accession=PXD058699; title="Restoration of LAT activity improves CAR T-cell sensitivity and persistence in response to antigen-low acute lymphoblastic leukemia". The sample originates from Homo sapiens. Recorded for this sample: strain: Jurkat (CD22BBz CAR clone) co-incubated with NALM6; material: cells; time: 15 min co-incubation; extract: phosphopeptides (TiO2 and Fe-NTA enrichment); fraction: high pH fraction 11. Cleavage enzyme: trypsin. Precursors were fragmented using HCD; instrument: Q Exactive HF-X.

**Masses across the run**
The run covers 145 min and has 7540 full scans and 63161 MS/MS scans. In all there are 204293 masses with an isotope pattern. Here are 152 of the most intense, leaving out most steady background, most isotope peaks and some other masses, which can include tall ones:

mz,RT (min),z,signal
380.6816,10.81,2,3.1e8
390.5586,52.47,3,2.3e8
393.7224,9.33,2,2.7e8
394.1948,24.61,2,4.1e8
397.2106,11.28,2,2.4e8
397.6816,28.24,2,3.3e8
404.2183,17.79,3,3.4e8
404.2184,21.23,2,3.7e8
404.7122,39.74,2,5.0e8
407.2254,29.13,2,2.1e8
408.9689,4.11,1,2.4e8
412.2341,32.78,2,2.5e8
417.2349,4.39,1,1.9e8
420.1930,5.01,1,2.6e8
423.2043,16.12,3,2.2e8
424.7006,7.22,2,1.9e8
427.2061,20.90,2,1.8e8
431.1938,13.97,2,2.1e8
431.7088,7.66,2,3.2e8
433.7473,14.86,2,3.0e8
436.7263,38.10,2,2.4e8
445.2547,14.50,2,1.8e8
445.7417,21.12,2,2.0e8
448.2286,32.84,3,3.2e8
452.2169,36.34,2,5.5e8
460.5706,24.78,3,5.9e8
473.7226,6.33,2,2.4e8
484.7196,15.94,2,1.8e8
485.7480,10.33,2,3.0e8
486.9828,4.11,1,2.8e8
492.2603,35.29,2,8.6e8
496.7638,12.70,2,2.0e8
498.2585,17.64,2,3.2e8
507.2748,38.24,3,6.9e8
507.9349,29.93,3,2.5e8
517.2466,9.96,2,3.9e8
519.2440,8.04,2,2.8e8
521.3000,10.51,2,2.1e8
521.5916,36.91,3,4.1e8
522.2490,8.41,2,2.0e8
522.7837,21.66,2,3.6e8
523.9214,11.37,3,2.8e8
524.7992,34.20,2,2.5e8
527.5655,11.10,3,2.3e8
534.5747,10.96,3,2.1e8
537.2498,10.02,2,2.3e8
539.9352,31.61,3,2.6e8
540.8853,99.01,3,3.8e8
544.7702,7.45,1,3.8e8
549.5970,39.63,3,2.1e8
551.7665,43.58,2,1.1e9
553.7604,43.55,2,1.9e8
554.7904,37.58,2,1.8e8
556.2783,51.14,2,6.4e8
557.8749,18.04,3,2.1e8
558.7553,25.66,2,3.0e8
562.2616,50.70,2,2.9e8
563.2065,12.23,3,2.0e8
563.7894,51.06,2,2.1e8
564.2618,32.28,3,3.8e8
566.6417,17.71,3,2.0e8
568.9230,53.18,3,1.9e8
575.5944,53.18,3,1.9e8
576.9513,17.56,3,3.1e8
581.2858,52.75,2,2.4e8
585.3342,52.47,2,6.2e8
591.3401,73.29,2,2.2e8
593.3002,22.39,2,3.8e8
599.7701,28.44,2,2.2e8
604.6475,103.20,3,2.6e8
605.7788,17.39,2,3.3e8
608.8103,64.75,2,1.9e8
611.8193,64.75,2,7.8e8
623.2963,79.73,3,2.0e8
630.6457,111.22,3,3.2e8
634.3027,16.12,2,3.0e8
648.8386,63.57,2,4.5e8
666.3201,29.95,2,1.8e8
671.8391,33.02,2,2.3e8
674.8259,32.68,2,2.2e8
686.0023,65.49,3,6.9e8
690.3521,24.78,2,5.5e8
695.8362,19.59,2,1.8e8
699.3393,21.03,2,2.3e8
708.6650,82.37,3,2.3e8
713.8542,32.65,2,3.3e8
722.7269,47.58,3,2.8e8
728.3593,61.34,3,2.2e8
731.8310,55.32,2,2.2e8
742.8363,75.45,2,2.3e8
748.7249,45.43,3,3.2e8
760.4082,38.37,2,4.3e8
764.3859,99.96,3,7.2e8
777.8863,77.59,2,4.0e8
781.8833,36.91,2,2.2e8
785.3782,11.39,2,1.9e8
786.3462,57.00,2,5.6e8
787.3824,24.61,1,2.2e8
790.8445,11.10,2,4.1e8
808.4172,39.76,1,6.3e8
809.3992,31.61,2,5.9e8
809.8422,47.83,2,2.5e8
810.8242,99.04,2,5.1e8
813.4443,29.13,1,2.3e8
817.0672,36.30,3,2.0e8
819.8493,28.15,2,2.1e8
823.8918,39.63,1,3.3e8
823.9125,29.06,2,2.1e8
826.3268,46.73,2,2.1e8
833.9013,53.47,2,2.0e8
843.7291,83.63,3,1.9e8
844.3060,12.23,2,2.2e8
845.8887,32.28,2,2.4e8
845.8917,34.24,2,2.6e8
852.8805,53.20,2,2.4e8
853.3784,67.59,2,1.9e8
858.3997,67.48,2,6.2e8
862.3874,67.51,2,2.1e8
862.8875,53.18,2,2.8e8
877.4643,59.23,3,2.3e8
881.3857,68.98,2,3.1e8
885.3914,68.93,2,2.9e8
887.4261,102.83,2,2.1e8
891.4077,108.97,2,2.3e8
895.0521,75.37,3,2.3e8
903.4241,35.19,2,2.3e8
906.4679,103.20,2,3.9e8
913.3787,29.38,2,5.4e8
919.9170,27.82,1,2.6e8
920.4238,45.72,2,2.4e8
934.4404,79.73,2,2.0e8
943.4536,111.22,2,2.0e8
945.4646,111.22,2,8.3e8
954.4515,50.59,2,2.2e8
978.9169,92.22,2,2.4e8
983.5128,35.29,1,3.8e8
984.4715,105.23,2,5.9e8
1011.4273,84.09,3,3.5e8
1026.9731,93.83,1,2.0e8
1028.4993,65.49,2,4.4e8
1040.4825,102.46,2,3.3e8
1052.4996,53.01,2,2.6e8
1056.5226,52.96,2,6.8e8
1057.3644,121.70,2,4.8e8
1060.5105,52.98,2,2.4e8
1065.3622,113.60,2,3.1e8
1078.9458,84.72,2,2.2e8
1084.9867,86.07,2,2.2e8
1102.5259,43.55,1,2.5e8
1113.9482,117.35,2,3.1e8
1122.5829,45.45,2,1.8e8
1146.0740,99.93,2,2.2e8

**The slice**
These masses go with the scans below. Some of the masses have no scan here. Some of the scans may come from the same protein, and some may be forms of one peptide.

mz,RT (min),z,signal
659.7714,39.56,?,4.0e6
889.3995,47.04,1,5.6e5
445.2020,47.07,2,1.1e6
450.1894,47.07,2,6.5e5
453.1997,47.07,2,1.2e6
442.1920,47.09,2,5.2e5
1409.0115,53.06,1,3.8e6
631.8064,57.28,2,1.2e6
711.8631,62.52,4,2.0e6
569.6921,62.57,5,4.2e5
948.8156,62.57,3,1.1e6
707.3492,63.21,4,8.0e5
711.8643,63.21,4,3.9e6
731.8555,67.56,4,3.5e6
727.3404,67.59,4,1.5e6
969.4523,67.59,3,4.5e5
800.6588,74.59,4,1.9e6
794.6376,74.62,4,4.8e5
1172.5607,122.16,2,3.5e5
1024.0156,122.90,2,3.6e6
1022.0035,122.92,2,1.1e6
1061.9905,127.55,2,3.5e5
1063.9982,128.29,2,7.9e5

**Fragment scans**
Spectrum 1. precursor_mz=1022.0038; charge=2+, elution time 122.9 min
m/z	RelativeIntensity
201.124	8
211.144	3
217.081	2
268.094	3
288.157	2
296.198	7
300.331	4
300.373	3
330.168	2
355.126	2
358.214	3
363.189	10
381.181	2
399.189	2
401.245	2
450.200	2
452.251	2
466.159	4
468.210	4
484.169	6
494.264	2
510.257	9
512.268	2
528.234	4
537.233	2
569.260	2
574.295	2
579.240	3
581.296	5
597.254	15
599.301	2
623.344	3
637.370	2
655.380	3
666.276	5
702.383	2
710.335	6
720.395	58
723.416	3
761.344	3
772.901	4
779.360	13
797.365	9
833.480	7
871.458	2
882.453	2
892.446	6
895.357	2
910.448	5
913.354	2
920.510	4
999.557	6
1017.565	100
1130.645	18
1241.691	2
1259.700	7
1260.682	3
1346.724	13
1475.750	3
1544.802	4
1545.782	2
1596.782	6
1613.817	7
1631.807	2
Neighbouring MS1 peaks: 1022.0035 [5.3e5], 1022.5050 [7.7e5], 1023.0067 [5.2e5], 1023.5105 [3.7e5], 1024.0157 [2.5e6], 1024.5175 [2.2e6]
Peak annotations: 363.189 is y3 +SEK, 510.257 is y4 +F, 623.344 is y5 +L, 720.395 is y6 +P, 833.480 is y7 +L, 920.510 is y8 +S, 1017.565 is y9 +P, 1130.645 is y10 +L, 1259.700 is y11 +E, 1346.724 is y12 +S, 1475.750 is y13 +E, 201.124 is b2 +LS, 401.245 is b4 +LS, 913.354 is b8, 702.383 is y6-H2O, 999.557 is y9-H2O, 1241.691 is y11-H2O, 1544.802 is y14-H3PO4, 772.901 is y14-H3PO4^2, 1631.807 is y15-H3PO4, 296.198 is b3-H2O, 599.301 is b6-H3PO4, 895.357 is b8-H2O, 211.144 is internal-LP, 217.081 is internal-ES, 288.157 is internal-SLS, 330.168 is internal-SEL, 358.214 is internal-PLF, 655.380 is internal-PSLPLF
Matches:
  LSLSS(ph)ESELPSLPLFSEK | fairly confident, 95%

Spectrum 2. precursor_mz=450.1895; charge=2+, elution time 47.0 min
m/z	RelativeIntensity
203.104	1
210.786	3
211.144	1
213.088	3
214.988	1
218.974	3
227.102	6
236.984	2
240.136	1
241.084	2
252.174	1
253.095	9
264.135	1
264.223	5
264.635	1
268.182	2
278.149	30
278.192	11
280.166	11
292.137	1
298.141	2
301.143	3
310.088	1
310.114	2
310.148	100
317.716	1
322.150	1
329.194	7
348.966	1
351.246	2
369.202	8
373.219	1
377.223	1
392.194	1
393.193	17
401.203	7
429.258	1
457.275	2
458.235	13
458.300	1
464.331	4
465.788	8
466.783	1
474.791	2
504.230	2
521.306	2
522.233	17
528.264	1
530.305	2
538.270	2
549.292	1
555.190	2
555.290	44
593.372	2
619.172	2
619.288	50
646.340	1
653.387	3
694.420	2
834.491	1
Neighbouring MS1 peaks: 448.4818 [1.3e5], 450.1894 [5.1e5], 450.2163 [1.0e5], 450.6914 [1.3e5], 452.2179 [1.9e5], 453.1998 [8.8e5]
Peak annotations: 322.150 is y2 +M(ox)R, 393.193 is y3 +A, 522.233 is y4 +E, 619.288 is y5 +P, 310.148 is y5^2, 329.194 is y3-CH4SO, 458.235 is y4-CH4SO, 504.230 is y4-H2O, 555.290 is y5-CH4SO, 278.149 is y5-CH4SO^2, 301.143 is y5-H2O^2, 280.166 is b3-H3PO4, 253.095 is a2, 401.203 is p-H3PO4^2, 211.144 is internal-LP, 227.102 is internal-PE, 298.141 is internal-PEA
Matches:
  S(ph)LPEAM(ox)R | fairly confident, 95%

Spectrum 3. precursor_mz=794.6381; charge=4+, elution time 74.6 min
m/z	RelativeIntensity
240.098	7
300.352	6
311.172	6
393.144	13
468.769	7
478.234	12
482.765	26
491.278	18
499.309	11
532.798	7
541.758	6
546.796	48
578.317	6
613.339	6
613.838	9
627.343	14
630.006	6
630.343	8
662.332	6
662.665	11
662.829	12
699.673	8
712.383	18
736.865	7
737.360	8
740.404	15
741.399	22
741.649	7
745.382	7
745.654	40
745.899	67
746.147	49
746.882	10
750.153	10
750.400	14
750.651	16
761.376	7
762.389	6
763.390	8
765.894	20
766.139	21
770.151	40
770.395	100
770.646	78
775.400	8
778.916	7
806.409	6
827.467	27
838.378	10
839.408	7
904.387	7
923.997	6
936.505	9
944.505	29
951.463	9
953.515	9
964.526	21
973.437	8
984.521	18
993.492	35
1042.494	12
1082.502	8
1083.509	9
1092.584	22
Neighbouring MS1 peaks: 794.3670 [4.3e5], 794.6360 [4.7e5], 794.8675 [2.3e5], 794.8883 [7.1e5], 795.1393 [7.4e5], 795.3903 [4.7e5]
Peak annotations: 499.309 is y4, 662.332 is y11^2, 761.376 is y13^2 +PT, 1042.494 is y18^2, 627.343 is b5, 827.467 is b7 +SL, 964.526 is b8 +H, 482.765 is b8^2, 1092.584 is b9 +Q, 546.796 is b9^2, 613.339 is y11-H3PO4^2, 712.383 is y13-H3PO4^2, 993.492 is y18-H3PO4^2, 778.916 is b14-H3PO4^2, 770.151 is p-H3PO4^4, 613.838 is y11-H3PO4^2 13C, 770.395 is p-H3PO4^4 13C, 770.646 is p-H3PO4^4 13C2
Matches:
  LRLEDSLHQPLQGS(ph)PTRPAS(ph)AFDRPAR | leaning, 70%
  LRLEDSLHQPLQGS(ph)PT(ph)RPASAFDRPAR | doubtful, 20%

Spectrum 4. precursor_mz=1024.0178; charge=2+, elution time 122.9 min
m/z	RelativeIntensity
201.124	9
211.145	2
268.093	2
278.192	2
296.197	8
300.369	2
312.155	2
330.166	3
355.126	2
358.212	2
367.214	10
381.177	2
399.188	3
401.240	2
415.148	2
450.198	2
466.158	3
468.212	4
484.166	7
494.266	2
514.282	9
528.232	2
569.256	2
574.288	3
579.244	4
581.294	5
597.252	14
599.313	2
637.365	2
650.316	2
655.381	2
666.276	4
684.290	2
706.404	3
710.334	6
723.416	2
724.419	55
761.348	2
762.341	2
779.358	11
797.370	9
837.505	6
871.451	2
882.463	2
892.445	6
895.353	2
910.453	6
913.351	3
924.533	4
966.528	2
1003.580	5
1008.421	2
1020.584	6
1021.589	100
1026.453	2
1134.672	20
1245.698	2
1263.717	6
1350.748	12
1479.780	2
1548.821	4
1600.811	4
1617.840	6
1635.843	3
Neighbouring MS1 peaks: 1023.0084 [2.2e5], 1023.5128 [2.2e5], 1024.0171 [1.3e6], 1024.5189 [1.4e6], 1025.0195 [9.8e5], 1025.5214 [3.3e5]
Relative to scan 1, the neutral mass is about 4.03 Da heavier. The peaks in common include that scan's b2, b4 and b8. Moved by the same mass: scan 1's y3 to 367.214, y4 to 514.282, y6 to 724.419, y7 to 837.505, y8 to 924.533.
Peak annotations: 367.214 is y3 +SEK(+4), 514.282 is y4 +F, 724.419 is y6 +PL, 837.505 is y7 +L, 924.533 is y8 +S, 1021.589 is y9 +P, 1134.672 is y10 +L, 1263.717 is y11 +E, 1350.748 is y12 +S, 1479.780 is y13 +E, 201.124 is b2 +LS, 401.240 is b4 +LS, 913.351 is b8, 706.404 is y6-H2O, 1003.580 is y9-H2O, 1245.698 is y11-H2O, 1548.821 is y14-H3PO4, 1635.843 is y15-H3PO4, 296.197 is b3-H2O, 895.353 is b8-H2O, 1008.421 is b9-H2O, 211.145 is internal-LP, 312.155 is internal-SEL-H2O, 330.166 is internal-SEL, 358.212 is internal-PLF, 574.288 is internal-PLFSE, 655.381 is internal-PSLPLF
Matches:
  LSLSS(ph)ESELPSLPLFSEK(+4) | fairly confident, 90%
  LSLS(ph)SESELPSLPLFSEK(+4) | doubtful, 5%

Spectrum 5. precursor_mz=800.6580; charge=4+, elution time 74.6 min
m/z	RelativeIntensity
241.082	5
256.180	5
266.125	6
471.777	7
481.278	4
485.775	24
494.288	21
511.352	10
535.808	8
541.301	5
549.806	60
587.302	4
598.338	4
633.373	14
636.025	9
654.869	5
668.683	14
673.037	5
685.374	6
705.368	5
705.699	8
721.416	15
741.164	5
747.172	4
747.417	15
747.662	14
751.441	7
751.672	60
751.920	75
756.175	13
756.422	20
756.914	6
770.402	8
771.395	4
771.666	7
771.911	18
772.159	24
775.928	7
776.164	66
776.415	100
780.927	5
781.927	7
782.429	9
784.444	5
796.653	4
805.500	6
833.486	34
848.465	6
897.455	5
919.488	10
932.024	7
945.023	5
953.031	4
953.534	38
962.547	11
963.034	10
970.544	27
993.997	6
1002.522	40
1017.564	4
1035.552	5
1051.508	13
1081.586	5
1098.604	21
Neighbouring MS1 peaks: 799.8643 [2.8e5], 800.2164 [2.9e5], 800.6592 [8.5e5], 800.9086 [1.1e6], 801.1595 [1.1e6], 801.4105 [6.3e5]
Peak annotations: 511.352 is y4, 256.180 is y4^2, 770.402 is y13^2, 1051.508 is y18^2, 633.373 is b5, 833.486 is b7 +SL, 970.544 is b8 +H, 485.775 is b8^2, 1098.604 is b9 +Q, 549.806 is b9^2, 598.338 is b10^2 +P, 654.869 is b11^2 +L, 747.417 is b13^2 +QG, 756.422 is y6-NH3, 541.301 is y10-H3PO4^2, 721.416 is y13-H3PO4^2, 897.455 is y16-H3PO4^2, 1081.586 is b9-NH3, 781.927 is b14-H3PO4^2, 776.164 is p-H3PO4^4, 266.125 is internal-HQ, 776.415 is p-H3PO4^4 13C, 782.429 is b14-H3PO4^2 13C
Matches:
  LR(+6)LEDSLHQPLQGS(ph)PTR(+6)PAS(ph)AFDR(+6)PAR(+6) | leaning, 80%
  LR(+6)LEDSLHQPLQGS(ph)PT(ph)R(+6)PASAFDR(+6)PAR(+6) | doubtful, 5%

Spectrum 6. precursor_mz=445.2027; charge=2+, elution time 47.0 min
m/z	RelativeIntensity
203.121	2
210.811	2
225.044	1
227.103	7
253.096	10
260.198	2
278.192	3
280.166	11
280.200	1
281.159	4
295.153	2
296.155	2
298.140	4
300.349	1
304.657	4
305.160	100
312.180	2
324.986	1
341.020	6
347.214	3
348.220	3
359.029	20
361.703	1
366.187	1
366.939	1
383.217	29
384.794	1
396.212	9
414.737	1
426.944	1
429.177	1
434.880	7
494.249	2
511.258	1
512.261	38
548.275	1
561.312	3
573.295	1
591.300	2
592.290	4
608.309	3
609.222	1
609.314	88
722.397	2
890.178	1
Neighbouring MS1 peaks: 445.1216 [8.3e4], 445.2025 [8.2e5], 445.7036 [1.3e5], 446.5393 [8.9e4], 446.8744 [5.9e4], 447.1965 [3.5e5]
Compared with scan 2, the neutral mass is about 9.97 Da lighter. Moved by the same mass, divided by the ion's charge: that scan's y2 to 312.180, y3 to 383.217, y4 to 512.261, y5 to 609.314, y5^2 to 305.160.
Peak annotations: 312.180 is y2 +MR(+6), 383.217 is y3 +A, 512.261 is y4 +E, 609.314 is y5 +P, 305.160 is y5^2, 722.397 is y6 +L, 361.703 is y6^2, 295.153 is y2-NH3, 366.187 is y3-NH3, 494.249 is y4-H2O, 591.300 is y5-H2O, 592.290 is y5-NH3, 296.155 is y5-H2O^2, 280.166 is b3-H3PO4, 253.096 is a2, 396.212 is p-H3PO4^2, 227.103 is internal-PE, 298.140 is internal-PEA
Matches:
  S(ph)LPEAMR(+6) | confident, 99%

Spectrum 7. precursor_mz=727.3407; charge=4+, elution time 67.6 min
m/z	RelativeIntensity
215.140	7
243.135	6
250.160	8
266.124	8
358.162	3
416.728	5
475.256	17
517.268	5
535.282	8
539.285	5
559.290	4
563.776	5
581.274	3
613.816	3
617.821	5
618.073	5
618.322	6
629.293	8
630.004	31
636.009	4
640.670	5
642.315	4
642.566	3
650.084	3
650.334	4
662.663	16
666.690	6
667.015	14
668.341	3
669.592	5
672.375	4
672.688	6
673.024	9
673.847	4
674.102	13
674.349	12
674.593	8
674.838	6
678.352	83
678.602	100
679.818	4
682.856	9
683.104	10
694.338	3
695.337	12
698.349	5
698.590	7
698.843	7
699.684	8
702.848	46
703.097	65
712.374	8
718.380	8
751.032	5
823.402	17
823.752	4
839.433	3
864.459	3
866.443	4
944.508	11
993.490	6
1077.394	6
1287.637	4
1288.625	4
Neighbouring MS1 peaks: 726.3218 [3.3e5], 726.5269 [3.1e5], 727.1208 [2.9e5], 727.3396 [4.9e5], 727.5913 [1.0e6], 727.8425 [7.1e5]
Peak annotations: 250.160 is y4^2, 416.728 is y7^2 +AFD, 243.135 is b2 +LE, 358.162 is b3 +D, 695.337 is b6 +SLH, 823.402 is b7 +Q, 517.268 is b9^2 +PL, 535.282 is y10-H3PO4^2, 993.490 is y18-H3PO4^2, 1287.637 is b12-H3PO4, 215.140 is a2, 702.848 is p-H3PO4^4, 703.097 is p-H3PO4^4 13C
Matches:
  LEDSLHQPLQGS(ph)PTRPAS(ph)AFDRPAR | leaning, 80%

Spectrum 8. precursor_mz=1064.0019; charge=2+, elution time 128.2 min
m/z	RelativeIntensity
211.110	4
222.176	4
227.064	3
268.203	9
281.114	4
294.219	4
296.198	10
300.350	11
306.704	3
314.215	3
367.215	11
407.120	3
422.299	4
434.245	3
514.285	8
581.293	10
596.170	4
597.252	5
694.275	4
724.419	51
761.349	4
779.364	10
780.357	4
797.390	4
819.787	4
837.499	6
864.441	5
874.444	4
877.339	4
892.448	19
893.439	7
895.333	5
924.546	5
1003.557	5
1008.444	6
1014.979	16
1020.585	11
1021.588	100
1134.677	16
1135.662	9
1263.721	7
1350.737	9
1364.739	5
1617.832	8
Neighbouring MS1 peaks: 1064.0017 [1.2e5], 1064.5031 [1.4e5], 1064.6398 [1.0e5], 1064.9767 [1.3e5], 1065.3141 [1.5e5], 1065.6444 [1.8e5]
Peak annotations: 367.215 is y3 +SEK(+4), 514.285 is y4 +F, 724.419 is y6 +PL, 837.499 is y7 +L, 924.546 is y8 +S, 1021.588 is y9 +P, 1134.677 is y10 +L, 1263.721 is y11 +E, 1350.737 is y12 +S, 314.215 is b3 +LSL, 1003.557 is y9-H2O, 296.198 is b3-H2O, 895.333 is b8-H3PO4, 1008.444 is b9-H3PO4
Matches:
  LSLS(ph)S(ph)ESELPSLPLFSEK(+4) | tentative, 40%
  LS(ph)LSS(ph)ESELPSLPLFSEK(+4) | doubtful, 25%
  LS(ph)LS(ph)SESELPSLPLFSEK(+4) | doubtful, 25%

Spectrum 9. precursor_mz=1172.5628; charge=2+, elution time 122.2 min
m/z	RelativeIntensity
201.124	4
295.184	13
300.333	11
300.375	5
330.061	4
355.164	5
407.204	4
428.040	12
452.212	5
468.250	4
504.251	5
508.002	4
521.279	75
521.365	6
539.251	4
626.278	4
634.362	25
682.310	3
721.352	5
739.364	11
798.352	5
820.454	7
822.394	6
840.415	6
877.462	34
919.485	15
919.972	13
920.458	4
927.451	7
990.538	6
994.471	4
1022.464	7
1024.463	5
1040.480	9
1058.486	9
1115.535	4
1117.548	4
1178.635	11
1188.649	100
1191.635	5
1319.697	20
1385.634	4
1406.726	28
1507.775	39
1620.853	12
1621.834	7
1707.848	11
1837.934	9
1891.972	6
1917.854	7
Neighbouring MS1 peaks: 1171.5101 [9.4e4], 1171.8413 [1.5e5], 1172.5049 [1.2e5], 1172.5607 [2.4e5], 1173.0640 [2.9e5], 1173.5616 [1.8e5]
Peak annotations: 295.184 is y2 +NR(+6), 521.279 is y4 +PE, 634.362 is y5 +L, 820.454 is y6 +W, 877.462 is y7 +G, 990.538 is y8 +L, 1188.649 is y10 +PT, 1319.697 is y11 +M, 1406.726 is y12 +S, 1507.775 is y13 +T, 1620.853 is y14 +L, 1891.972 is y17 +PSS, 407.204 is y3-NH3, 504.251 is y4-NH3, 355.164 is b4-H3PO4, 452.212 is b5-H3PO4, 539.251 is b6-H3PO4, 626.278 is b7-H3PO4, 739.364 is b8-H3PO4, 840.415 is b9-H3PO4, 927.451 is b10-H3PO4, 1058.486 is b11-H3PO4, 201.124 is internal-SL
Matches:
  GDLS(ph)PSSLTSMPTLGWLPENR(+6) | fairly confident, 90%

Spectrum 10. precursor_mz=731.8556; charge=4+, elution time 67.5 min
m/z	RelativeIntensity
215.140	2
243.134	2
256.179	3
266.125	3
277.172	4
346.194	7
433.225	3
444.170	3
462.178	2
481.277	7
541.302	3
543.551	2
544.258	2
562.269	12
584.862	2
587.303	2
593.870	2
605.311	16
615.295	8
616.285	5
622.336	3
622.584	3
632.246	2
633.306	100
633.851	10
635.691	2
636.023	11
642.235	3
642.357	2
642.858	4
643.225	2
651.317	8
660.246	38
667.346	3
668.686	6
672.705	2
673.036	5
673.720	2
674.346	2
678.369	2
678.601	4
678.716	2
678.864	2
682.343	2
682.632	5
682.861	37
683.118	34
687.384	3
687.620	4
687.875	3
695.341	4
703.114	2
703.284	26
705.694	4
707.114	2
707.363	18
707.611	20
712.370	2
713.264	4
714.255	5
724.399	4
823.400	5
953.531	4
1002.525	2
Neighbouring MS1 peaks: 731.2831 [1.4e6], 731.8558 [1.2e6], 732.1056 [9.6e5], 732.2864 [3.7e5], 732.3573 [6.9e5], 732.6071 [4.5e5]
Peak annotations: no ion series assigned
Matches: unidentified

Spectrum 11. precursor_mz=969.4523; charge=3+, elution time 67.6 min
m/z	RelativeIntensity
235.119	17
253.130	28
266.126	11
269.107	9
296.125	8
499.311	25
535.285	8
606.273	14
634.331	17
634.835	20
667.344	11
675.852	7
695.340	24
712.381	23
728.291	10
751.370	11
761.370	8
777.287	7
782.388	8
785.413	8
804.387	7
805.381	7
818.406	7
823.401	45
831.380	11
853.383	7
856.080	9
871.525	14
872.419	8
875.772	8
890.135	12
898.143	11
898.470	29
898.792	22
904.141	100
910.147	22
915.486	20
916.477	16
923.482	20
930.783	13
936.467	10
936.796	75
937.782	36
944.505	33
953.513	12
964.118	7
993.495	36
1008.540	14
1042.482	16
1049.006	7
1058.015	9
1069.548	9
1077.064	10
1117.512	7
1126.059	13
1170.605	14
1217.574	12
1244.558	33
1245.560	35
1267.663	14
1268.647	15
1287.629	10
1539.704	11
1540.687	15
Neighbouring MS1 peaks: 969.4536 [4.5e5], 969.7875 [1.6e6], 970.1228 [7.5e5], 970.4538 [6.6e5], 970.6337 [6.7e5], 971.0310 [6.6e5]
Peak annotations: 499.311 is y4, 761.370 is y13^2, 1042.482 is y18^2, 695.340 is b6, 823.401 is b7 +Q, 1069.548 is y10-H3PO4, 535.285 is y10-H3PO4^2, 712.381 is y13-H3PO4^2, 993.495 is y18-H3PO4^2, 1126.059 is y20-H3PO4^2, 805.381 is b7-H2O, 1287.629 is b12-H3PO4, 667.344 is a6, 936.796 is p-H3PO4^3
Matches:
  LEDSLHQPLQGS(ph)PTRPAS(ph)AFDRPAR | fairly confident, 85%
  LEDSLHQPLQGS(ph)PT(ph)RPASAFDRPAR | doubtful, 5%

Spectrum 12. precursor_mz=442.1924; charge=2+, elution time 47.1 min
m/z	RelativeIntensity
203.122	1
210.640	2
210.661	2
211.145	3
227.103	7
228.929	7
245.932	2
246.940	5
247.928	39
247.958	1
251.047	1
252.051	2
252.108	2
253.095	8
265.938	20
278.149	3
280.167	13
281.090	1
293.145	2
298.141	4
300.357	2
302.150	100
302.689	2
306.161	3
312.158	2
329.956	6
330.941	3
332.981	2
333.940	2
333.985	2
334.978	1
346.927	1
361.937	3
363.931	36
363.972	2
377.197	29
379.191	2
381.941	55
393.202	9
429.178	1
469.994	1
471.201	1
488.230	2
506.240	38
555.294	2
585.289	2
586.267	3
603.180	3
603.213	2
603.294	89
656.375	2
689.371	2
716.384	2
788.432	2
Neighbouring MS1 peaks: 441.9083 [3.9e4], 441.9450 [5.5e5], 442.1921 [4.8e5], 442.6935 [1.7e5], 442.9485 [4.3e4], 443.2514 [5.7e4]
Compared with scan 6, the neutral mass is about 6.02 Da lighter. Moved by the same mass, divided by the ion's charge: scan 6's y2 to 306.161, y3 to 377.197, y4 to 506.240, y5 to 603.294, y5^2 to 302.150.
Peak annotations: 306.161 is y2 +MR, 377.197 is y3 +A, 506.240 is y4 +E, 603.294 is y5 +P, 302.150 is y5^2, 716.384 is y6 +L, 281.090 is b2 +S(ph)L, 488.230 is y4-H2O, 585.289 is y5-H2O, 586.267 is y5-NH3, 293.145 is y5-H2O^2, 280.167 is b3-H3PO4, 253.095 is a2, 393.202 is p-H3PO4^2, 211.145 is internal-LP, 227.103 is internal-PE, 298.141 is internal-PEA, 429.178 is internal-PEAM
Matches:
  S(ph)LPEAMR | confident, 99%

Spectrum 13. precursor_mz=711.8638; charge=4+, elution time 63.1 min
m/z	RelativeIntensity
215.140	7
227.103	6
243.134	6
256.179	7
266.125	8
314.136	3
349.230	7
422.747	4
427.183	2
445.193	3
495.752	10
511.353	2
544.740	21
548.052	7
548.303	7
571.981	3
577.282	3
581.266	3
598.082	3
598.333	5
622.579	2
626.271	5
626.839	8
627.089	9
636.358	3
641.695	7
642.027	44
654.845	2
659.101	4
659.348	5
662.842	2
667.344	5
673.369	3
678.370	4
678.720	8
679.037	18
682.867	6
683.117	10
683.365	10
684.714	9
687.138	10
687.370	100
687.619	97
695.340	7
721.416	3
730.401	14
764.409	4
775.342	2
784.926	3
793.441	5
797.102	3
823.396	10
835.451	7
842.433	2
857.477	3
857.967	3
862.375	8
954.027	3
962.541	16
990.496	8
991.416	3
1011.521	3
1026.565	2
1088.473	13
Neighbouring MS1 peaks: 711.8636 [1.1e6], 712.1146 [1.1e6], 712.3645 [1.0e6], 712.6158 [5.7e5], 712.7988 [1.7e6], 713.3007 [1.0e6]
Peak annotations: 349.230 is y3 +PAR(+6), 511.353 is y4 +R(+6), 256.179 is y4^2, 422.747 is y7^2 +AFD, 842.433 is y15^2, 1011.521 is y18^2 +PLQ, 622.579 is y22^4, 243.134 is b2 +LE, 445.193 is b4 +DS, 695.340 is b6 +LH, 823.396 is b7 +Q, 662.842 is y11-NH3^2, 721.416 is y13-H3PO4^2, 793.441 is y15-H3PO4^2, 857.477 is y16-H3PO4^2, 962.541 is y18-H3PO4^2, 1026.565 is y19-H3PO4^2, 427.183 is b4-H2O, 215.140 is a2, 667.344 is a6, 687.370 is p-H3PO4^4, 687.619 is p-H3PO4^4 13C
Matches:
  LEDSLHQPLQGSPTR(+6)PAS(ph)AFDR(+6)PAR(+6) | tentative, 45%
  LEDSLHQPLQGS(ph)PTR(+6)PASAFDR(+6)PAR(+6) | doubtful, 30%
  LEDSLHQPLQGSPT(ph)R(+6)PASAFDR(+6)PAR(+6) | doubtful, 15%

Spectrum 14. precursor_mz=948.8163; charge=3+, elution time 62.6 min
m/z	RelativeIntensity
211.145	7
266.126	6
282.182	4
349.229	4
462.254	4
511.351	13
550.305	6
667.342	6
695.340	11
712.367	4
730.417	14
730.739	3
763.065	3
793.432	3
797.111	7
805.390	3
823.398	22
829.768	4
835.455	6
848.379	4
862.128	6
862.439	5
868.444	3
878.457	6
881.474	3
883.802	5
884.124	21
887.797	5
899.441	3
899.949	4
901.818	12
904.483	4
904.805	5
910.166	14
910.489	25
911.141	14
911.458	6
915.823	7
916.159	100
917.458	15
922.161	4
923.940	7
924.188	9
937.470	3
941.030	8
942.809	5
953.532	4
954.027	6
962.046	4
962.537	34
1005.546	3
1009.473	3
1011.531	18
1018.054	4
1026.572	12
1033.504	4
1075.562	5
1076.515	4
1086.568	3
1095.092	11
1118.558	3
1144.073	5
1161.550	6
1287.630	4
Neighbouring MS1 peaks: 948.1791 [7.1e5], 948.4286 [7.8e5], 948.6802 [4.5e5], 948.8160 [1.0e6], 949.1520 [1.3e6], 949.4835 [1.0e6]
Relative to scan 11, this peptide measures about 61.91 Da lighter. Shared peaks include that scan's b6 and b7. Moved by the same mass, divided by the ion's charge: that scan's y13^2 to 730.417, y18^2 to 1011.531.
Peak annotations: 349.229 is y3 +PAR(+6), 511.351 is y4 +R(+6), 550.305 is y10^2, 730.417 is y13^2 +PTR(+6), 1011.531 is y18^2, 1075.562 is y19^2 +Q, 1144.073 is y20^2 +H, 829.768 is y22^3 +SL, 695.340 is b6, 823.398 is b7 +Q, 793.432 is y15-H3PO4^2, 962.537 is y18-H3PO4^2, 1026.572 is y19-H3PO4^2, 1095.092 is y20-H3PO4^2, 805.390 is b7-H2O, 1287.630 is b12-H3PO4, 1118.558 is b21-H3PO4^2, 667.342 is a6, 916.159 is p-H3PO4^3, 942.809 is p-H2O^3, 211.145 is internal-PL, 266.126 is internal-HQ
Matches:
  LEDSLHQPLQGS(ph)PTR(+6)PASAFDR(+6)PAR(+6) | fairly confident, 90%

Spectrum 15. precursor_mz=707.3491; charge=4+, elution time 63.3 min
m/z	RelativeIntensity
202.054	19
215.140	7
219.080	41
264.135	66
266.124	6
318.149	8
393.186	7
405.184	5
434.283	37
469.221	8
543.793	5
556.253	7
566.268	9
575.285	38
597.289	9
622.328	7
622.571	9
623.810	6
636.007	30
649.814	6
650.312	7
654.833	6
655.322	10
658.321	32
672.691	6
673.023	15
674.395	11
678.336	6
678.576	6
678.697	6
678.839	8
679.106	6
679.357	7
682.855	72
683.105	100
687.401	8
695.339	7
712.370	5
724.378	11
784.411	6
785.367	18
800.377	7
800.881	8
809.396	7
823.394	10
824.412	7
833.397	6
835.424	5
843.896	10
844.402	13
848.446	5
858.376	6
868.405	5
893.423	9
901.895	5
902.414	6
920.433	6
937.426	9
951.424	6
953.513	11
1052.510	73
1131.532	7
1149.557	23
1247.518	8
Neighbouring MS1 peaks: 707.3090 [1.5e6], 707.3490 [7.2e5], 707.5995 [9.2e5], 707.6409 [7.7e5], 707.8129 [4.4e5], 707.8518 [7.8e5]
Peak annotations: 622.328 is y11^2, 833.397 is y15^2, 695.339 is b6, 823.394 is b7 +Q, 920.433 is b8 +P, 712.370 is y13-H2O^2, 784.411 is y15-H3PO4^2, 848.446 is y16-H3PO4^2, 953.513 is y18-H3PO4^2, 215.140 is a2, 682.855 is p-H3PO4^4, 683.105 is p-H3PO4^4 13C
Matches:
  LEDSLHQPLQGS(ph)PTRPASAFDRPAR | tentative, 60%
  LEDSLHQPLQGSPT(ph)RPASAFDRPAR | doubtful, 15%
  LEDSLHQPLQGSPTRPAS(ph)AFDRPAR | doubtful, 15%

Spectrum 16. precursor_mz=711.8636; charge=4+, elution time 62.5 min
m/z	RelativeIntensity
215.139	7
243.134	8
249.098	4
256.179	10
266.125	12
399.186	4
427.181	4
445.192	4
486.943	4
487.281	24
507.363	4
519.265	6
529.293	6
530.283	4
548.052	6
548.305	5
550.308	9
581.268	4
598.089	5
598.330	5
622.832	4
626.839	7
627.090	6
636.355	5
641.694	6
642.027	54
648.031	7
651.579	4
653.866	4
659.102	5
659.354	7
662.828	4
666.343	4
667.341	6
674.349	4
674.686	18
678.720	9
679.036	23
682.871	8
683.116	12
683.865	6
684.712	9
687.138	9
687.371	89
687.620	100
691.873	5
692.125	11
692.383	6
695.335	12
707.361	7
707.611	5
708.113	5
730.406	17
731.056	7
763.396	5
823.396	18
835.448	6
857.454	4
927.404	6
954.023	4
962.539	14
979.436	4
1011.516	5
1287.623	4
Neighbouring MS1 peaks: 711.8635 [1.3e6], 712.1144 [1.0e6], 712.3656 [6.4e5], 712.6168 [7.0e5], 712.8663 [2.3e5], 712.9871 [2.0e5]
The same neutral mass as scan 14, in a different charge state and at about the same time. Recurring here: scan 14's b6, b7, y10^2 and y18^2.
Peak annotations: 256.179 is y4^2, 550.308 is y10^2, 487.281 is y13^3 +PTR(+6), 1011.516 is y18^2, 674.686 is y18^3, 243.134 is b2 +LE, 445.192 is b4 +DS, 695.335 is b6 +LH, 823.396 is b7 +Q, 962.539 is y18-H3PO4^2, 427.181 is b4-H2O, 1287.623 is b12-H3PO4, 215.139 is a2, 667.341 is a6, 687.371 is p-H3PO4^4, 707.361 is p-H2O^4, 707.611 is p-NH3^4, 687.620 is p-H3PO4^4 13C
Matches:
  LEDSLHQPLQGS(ph)PTR(+6)PASAFDR(+6)PAR(+6) | fairly confident, 90%

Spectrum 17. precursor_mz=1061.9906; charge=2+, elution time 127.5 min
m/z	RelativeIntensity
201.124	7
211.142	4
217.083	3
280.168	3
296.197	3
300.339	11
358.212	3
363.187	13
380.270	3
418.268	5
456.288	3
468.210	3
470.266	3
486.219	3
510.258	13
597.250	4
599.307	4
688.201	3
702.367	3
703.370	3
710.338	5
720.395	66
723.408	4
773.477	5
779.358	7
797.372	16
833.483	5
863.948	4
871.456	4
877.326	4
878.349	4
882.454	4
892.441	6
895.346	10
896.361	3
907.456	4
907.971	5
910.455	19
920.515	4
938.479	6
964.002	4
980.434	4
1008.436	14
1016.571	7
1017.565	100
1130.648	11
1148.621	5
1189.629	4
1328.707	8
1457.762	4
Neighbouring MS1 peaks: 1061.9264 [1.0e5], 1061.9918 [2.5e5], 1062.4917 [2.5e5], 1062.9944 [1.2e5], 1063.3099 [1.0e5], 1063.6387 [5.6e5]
Relative to scan 1, the neutral mass is about 79.97 Da heavier. Shared peaks include that scan's b2, y3, y4, y6, y7, y8, y9 and y10.
Peak annotations: 363.187 is y3 +SEK, 510.258 is y4 +F, 720.395 is y6 +PL, 833.483 is y7 +L, 920.515 is y8 +S, 1017.565 is y9 +P, 1130.648 is y10 +L, 201.124 is b2 +LS, 703.370 is y6-NH3, 1328.707 is y12-H3PO4, 1457.762 is y13-H3PO4, 296.197 is b3-H2O, 470.266 is b5-H3PO4, 599.307 is b6-H3PO4, 895.346 is b8-H3PO4, 1008.436 is b9-H3PO4, 217.083 is internal-SE, 358.212 is internal-PLF
Matches:
  LSLS(ph)SES(ph)ELPSLPLFSEK | tentative, 55%
  LSLSS(ph)ES(ph)ELPSLPLFSEK | doubtful, 35%
  LS(ph)LSSES(ph)ELPSLPLFSEK | doubtful, 5%

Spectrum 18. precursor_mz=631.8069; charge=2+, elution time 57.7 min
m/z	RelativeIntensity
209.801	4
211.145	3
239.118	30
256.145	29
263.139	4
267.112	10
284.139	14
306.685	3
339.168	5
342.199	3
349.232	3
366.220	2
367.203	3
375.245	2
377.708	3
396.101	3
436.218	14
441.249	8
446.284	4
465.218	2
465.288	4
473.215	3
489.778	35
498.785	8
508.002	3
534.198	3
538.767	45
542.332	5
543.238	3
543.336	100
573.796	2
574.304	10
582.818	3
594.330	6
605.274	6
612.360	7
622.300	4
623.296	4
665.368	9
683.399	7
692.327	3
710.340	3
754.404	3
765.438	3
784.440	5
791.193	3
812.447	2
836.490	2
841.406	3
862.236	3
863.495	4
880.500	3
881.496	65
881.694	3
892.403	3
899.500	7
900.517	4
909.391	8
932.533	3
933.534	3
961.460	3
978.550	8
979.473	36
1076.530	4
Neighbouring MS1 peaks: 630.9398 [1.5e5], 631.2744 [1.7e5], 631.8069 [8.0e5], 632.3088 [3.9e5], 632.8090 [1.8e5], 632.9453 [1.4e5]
Peak annotations: 349.232 is y3 +PAR(+6), 446.284 is y4 +P, 543.336 is y5 +P, 710.340 is y6 +S(ph), 979.473 is y9 +PTA, 1076.530 is y10 +P, 538.767 is y10^2, 284.139 is b2 +WP, 612.360 is y6-H3PO4, 692.327 is y6-H2O, 306.685 is y6-H3PO4^2, 683.399 is y7-H3PO4, 342.199 is y7-H3PO4^2, 784.440 is y8-H3PO4, 881.496 is y9-H3PO4, 961.460 is y9-H2O, 441.249 is y9-H3PO4^2, 978.550 is y10-H3PO4, 489.778 is y10-H3PO4^2, 622.300 is b6-H3PO4, 256.145 is a2, 582.818 is p-H3PO4^2, 623.296 is p-NH3^2, 534.198 is internal-PPTAS(ph)
Matches:
  WPPTAS(ph)PPPAR(+6) | confident, 99%

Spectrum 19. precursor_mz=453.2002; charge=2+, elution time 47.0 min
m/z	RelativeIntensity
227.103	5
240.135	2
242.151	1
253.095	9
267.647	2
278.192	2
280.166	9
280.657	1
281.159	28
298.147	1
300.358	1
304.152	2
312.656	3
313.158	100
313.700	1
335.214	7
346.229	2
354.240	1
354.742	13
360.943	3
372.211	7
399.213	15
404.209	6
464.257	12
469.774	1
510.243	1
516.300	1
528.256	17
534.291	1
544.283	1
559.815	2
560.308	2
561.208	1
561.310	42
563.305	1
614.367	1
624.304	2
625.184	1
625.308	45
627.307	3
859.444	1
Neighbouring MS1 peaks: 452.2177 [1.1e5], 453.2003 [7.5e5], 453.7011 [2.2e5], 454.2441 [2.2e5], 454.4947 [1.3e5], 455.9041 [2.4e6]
Compared with scan 2, the neutral mass is about 6.02 Da heavier. Moved by the same mass, divided by the ion's charge: scan 2's y3 to 399.213, y4 to 528.256, y5 to 625.308, y5^2 to 313.158.
Peak annotations: 399.213 is y3 +AM(ox)R(+6), 528.256 is y4 +E, 625.308 is y5 +P, 313.158 is y5^2, 335.214 is y3-CH4SO, 464.257 is y4-CH4SO, 510.243 is y4-H2O, 561.310 is y5-CH4SO, 281.159 is y5-CH4SO^2, 304.152 is y5-H2O^2, 280.166 is b3-H3PO4, 253.095 is a2, 404.209 is p-H3PO4^2, 227.103 is internal-PE
Matches:
  S(ph)LPEAM(ox)R(+6) | fairly confident, 95%

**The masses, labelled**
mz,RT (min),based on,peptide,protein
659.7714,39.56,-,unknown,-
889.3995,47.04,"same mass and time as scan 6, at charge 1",S(ph)LPEAMR(+6),AKNA
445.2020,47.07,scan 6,S(ph)LPEAMR(+6),AKNA
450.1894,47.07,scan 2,S(ph)LPEAM(ox)R,AKNA
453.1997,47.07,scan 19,S(ph)LPEAM(ox)R(+6),AKNA
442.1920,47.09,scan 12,S(ph)LPEAMR,AKNA
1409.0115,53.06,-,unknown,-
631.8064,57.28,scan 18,WPPTAS(ph)PPPAR(+6),AKNA
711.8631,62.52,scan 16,LEDSLHQPLQGS(ph)PTR(+6)PASAFDR(+6)PAR(+6),AKNA
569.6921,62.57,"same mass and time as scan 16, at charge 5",LEDSLHQPLQGS(ph)PTR(+6)PASAFDR(+6)PAR(+6),AKNA
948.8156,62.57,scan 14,LEDSLHQPLQGS(ph)PTR(+6)PASAFDR(+6)PAR(+6),AKNA
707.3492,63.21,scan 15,LEDSLHQPLQGS(ph)PTRPASAFDRPAR (site uncertain),AKNA
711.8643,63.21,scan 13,LEDSLHQPLQGSPTR(+6)PAS(ph)AFDR(+6)PAR(+6) (site uncertain),AKNA
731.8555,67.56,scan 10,unknown,-
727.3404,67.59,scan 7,LEDSLHQPLQGS(ph)PTRPAS(ph)AFDRPAR (uncertain),"AKNA, if the peptide is right"
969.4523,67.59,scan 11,LEDSLHQPLQGS(ph)PTRPAS(ph)AFDRPAR (site uncertain),AKNA
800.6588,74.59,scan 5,LR(+6)LEDSLHQPLQGS(ph)PTR(+6)PAS(ph)AFDR(+6)PAR(+6) (site uncertain),AKNA
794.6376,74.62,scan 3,LRLEDSLHQPLQGS(ph)PTRPAS(ph)AFDRPAR (site uncertain),AKNA
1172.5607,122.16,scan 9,GDLS(ph)PSSLTSMPTLGWLPENR(+6),AKNA
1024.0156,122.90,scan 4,LSLSS(ph)ESELPSLPLFSEK(+4) (site uncertain),AKNA
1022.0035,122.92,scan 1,LSLSS(ph)ESELPSLPLFSEK,AKNA
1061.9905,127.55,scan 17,LSLS(ph)SES(ph)ELPSLPLFSEK (site uncertain),AKNA
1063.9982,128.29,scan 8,LSLS(ph)S(ph)ESELPSLPLFSEK(+4) (site uncertain),AKNA

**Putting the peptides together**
- Scans 1, 2, 3, 4, 5, 6, 8, 9, 11, 12, 13, 14, 15, 16, 17, 18 and 19: 6 peptides of Microtubule organization protein AKNA (AKNA, Q7Z591). These scans cover residues 531-551, 770-776, 1089-1115, 1169-1186 and 1372-1382 of its 1439 residues. Scan 7 may belong here too.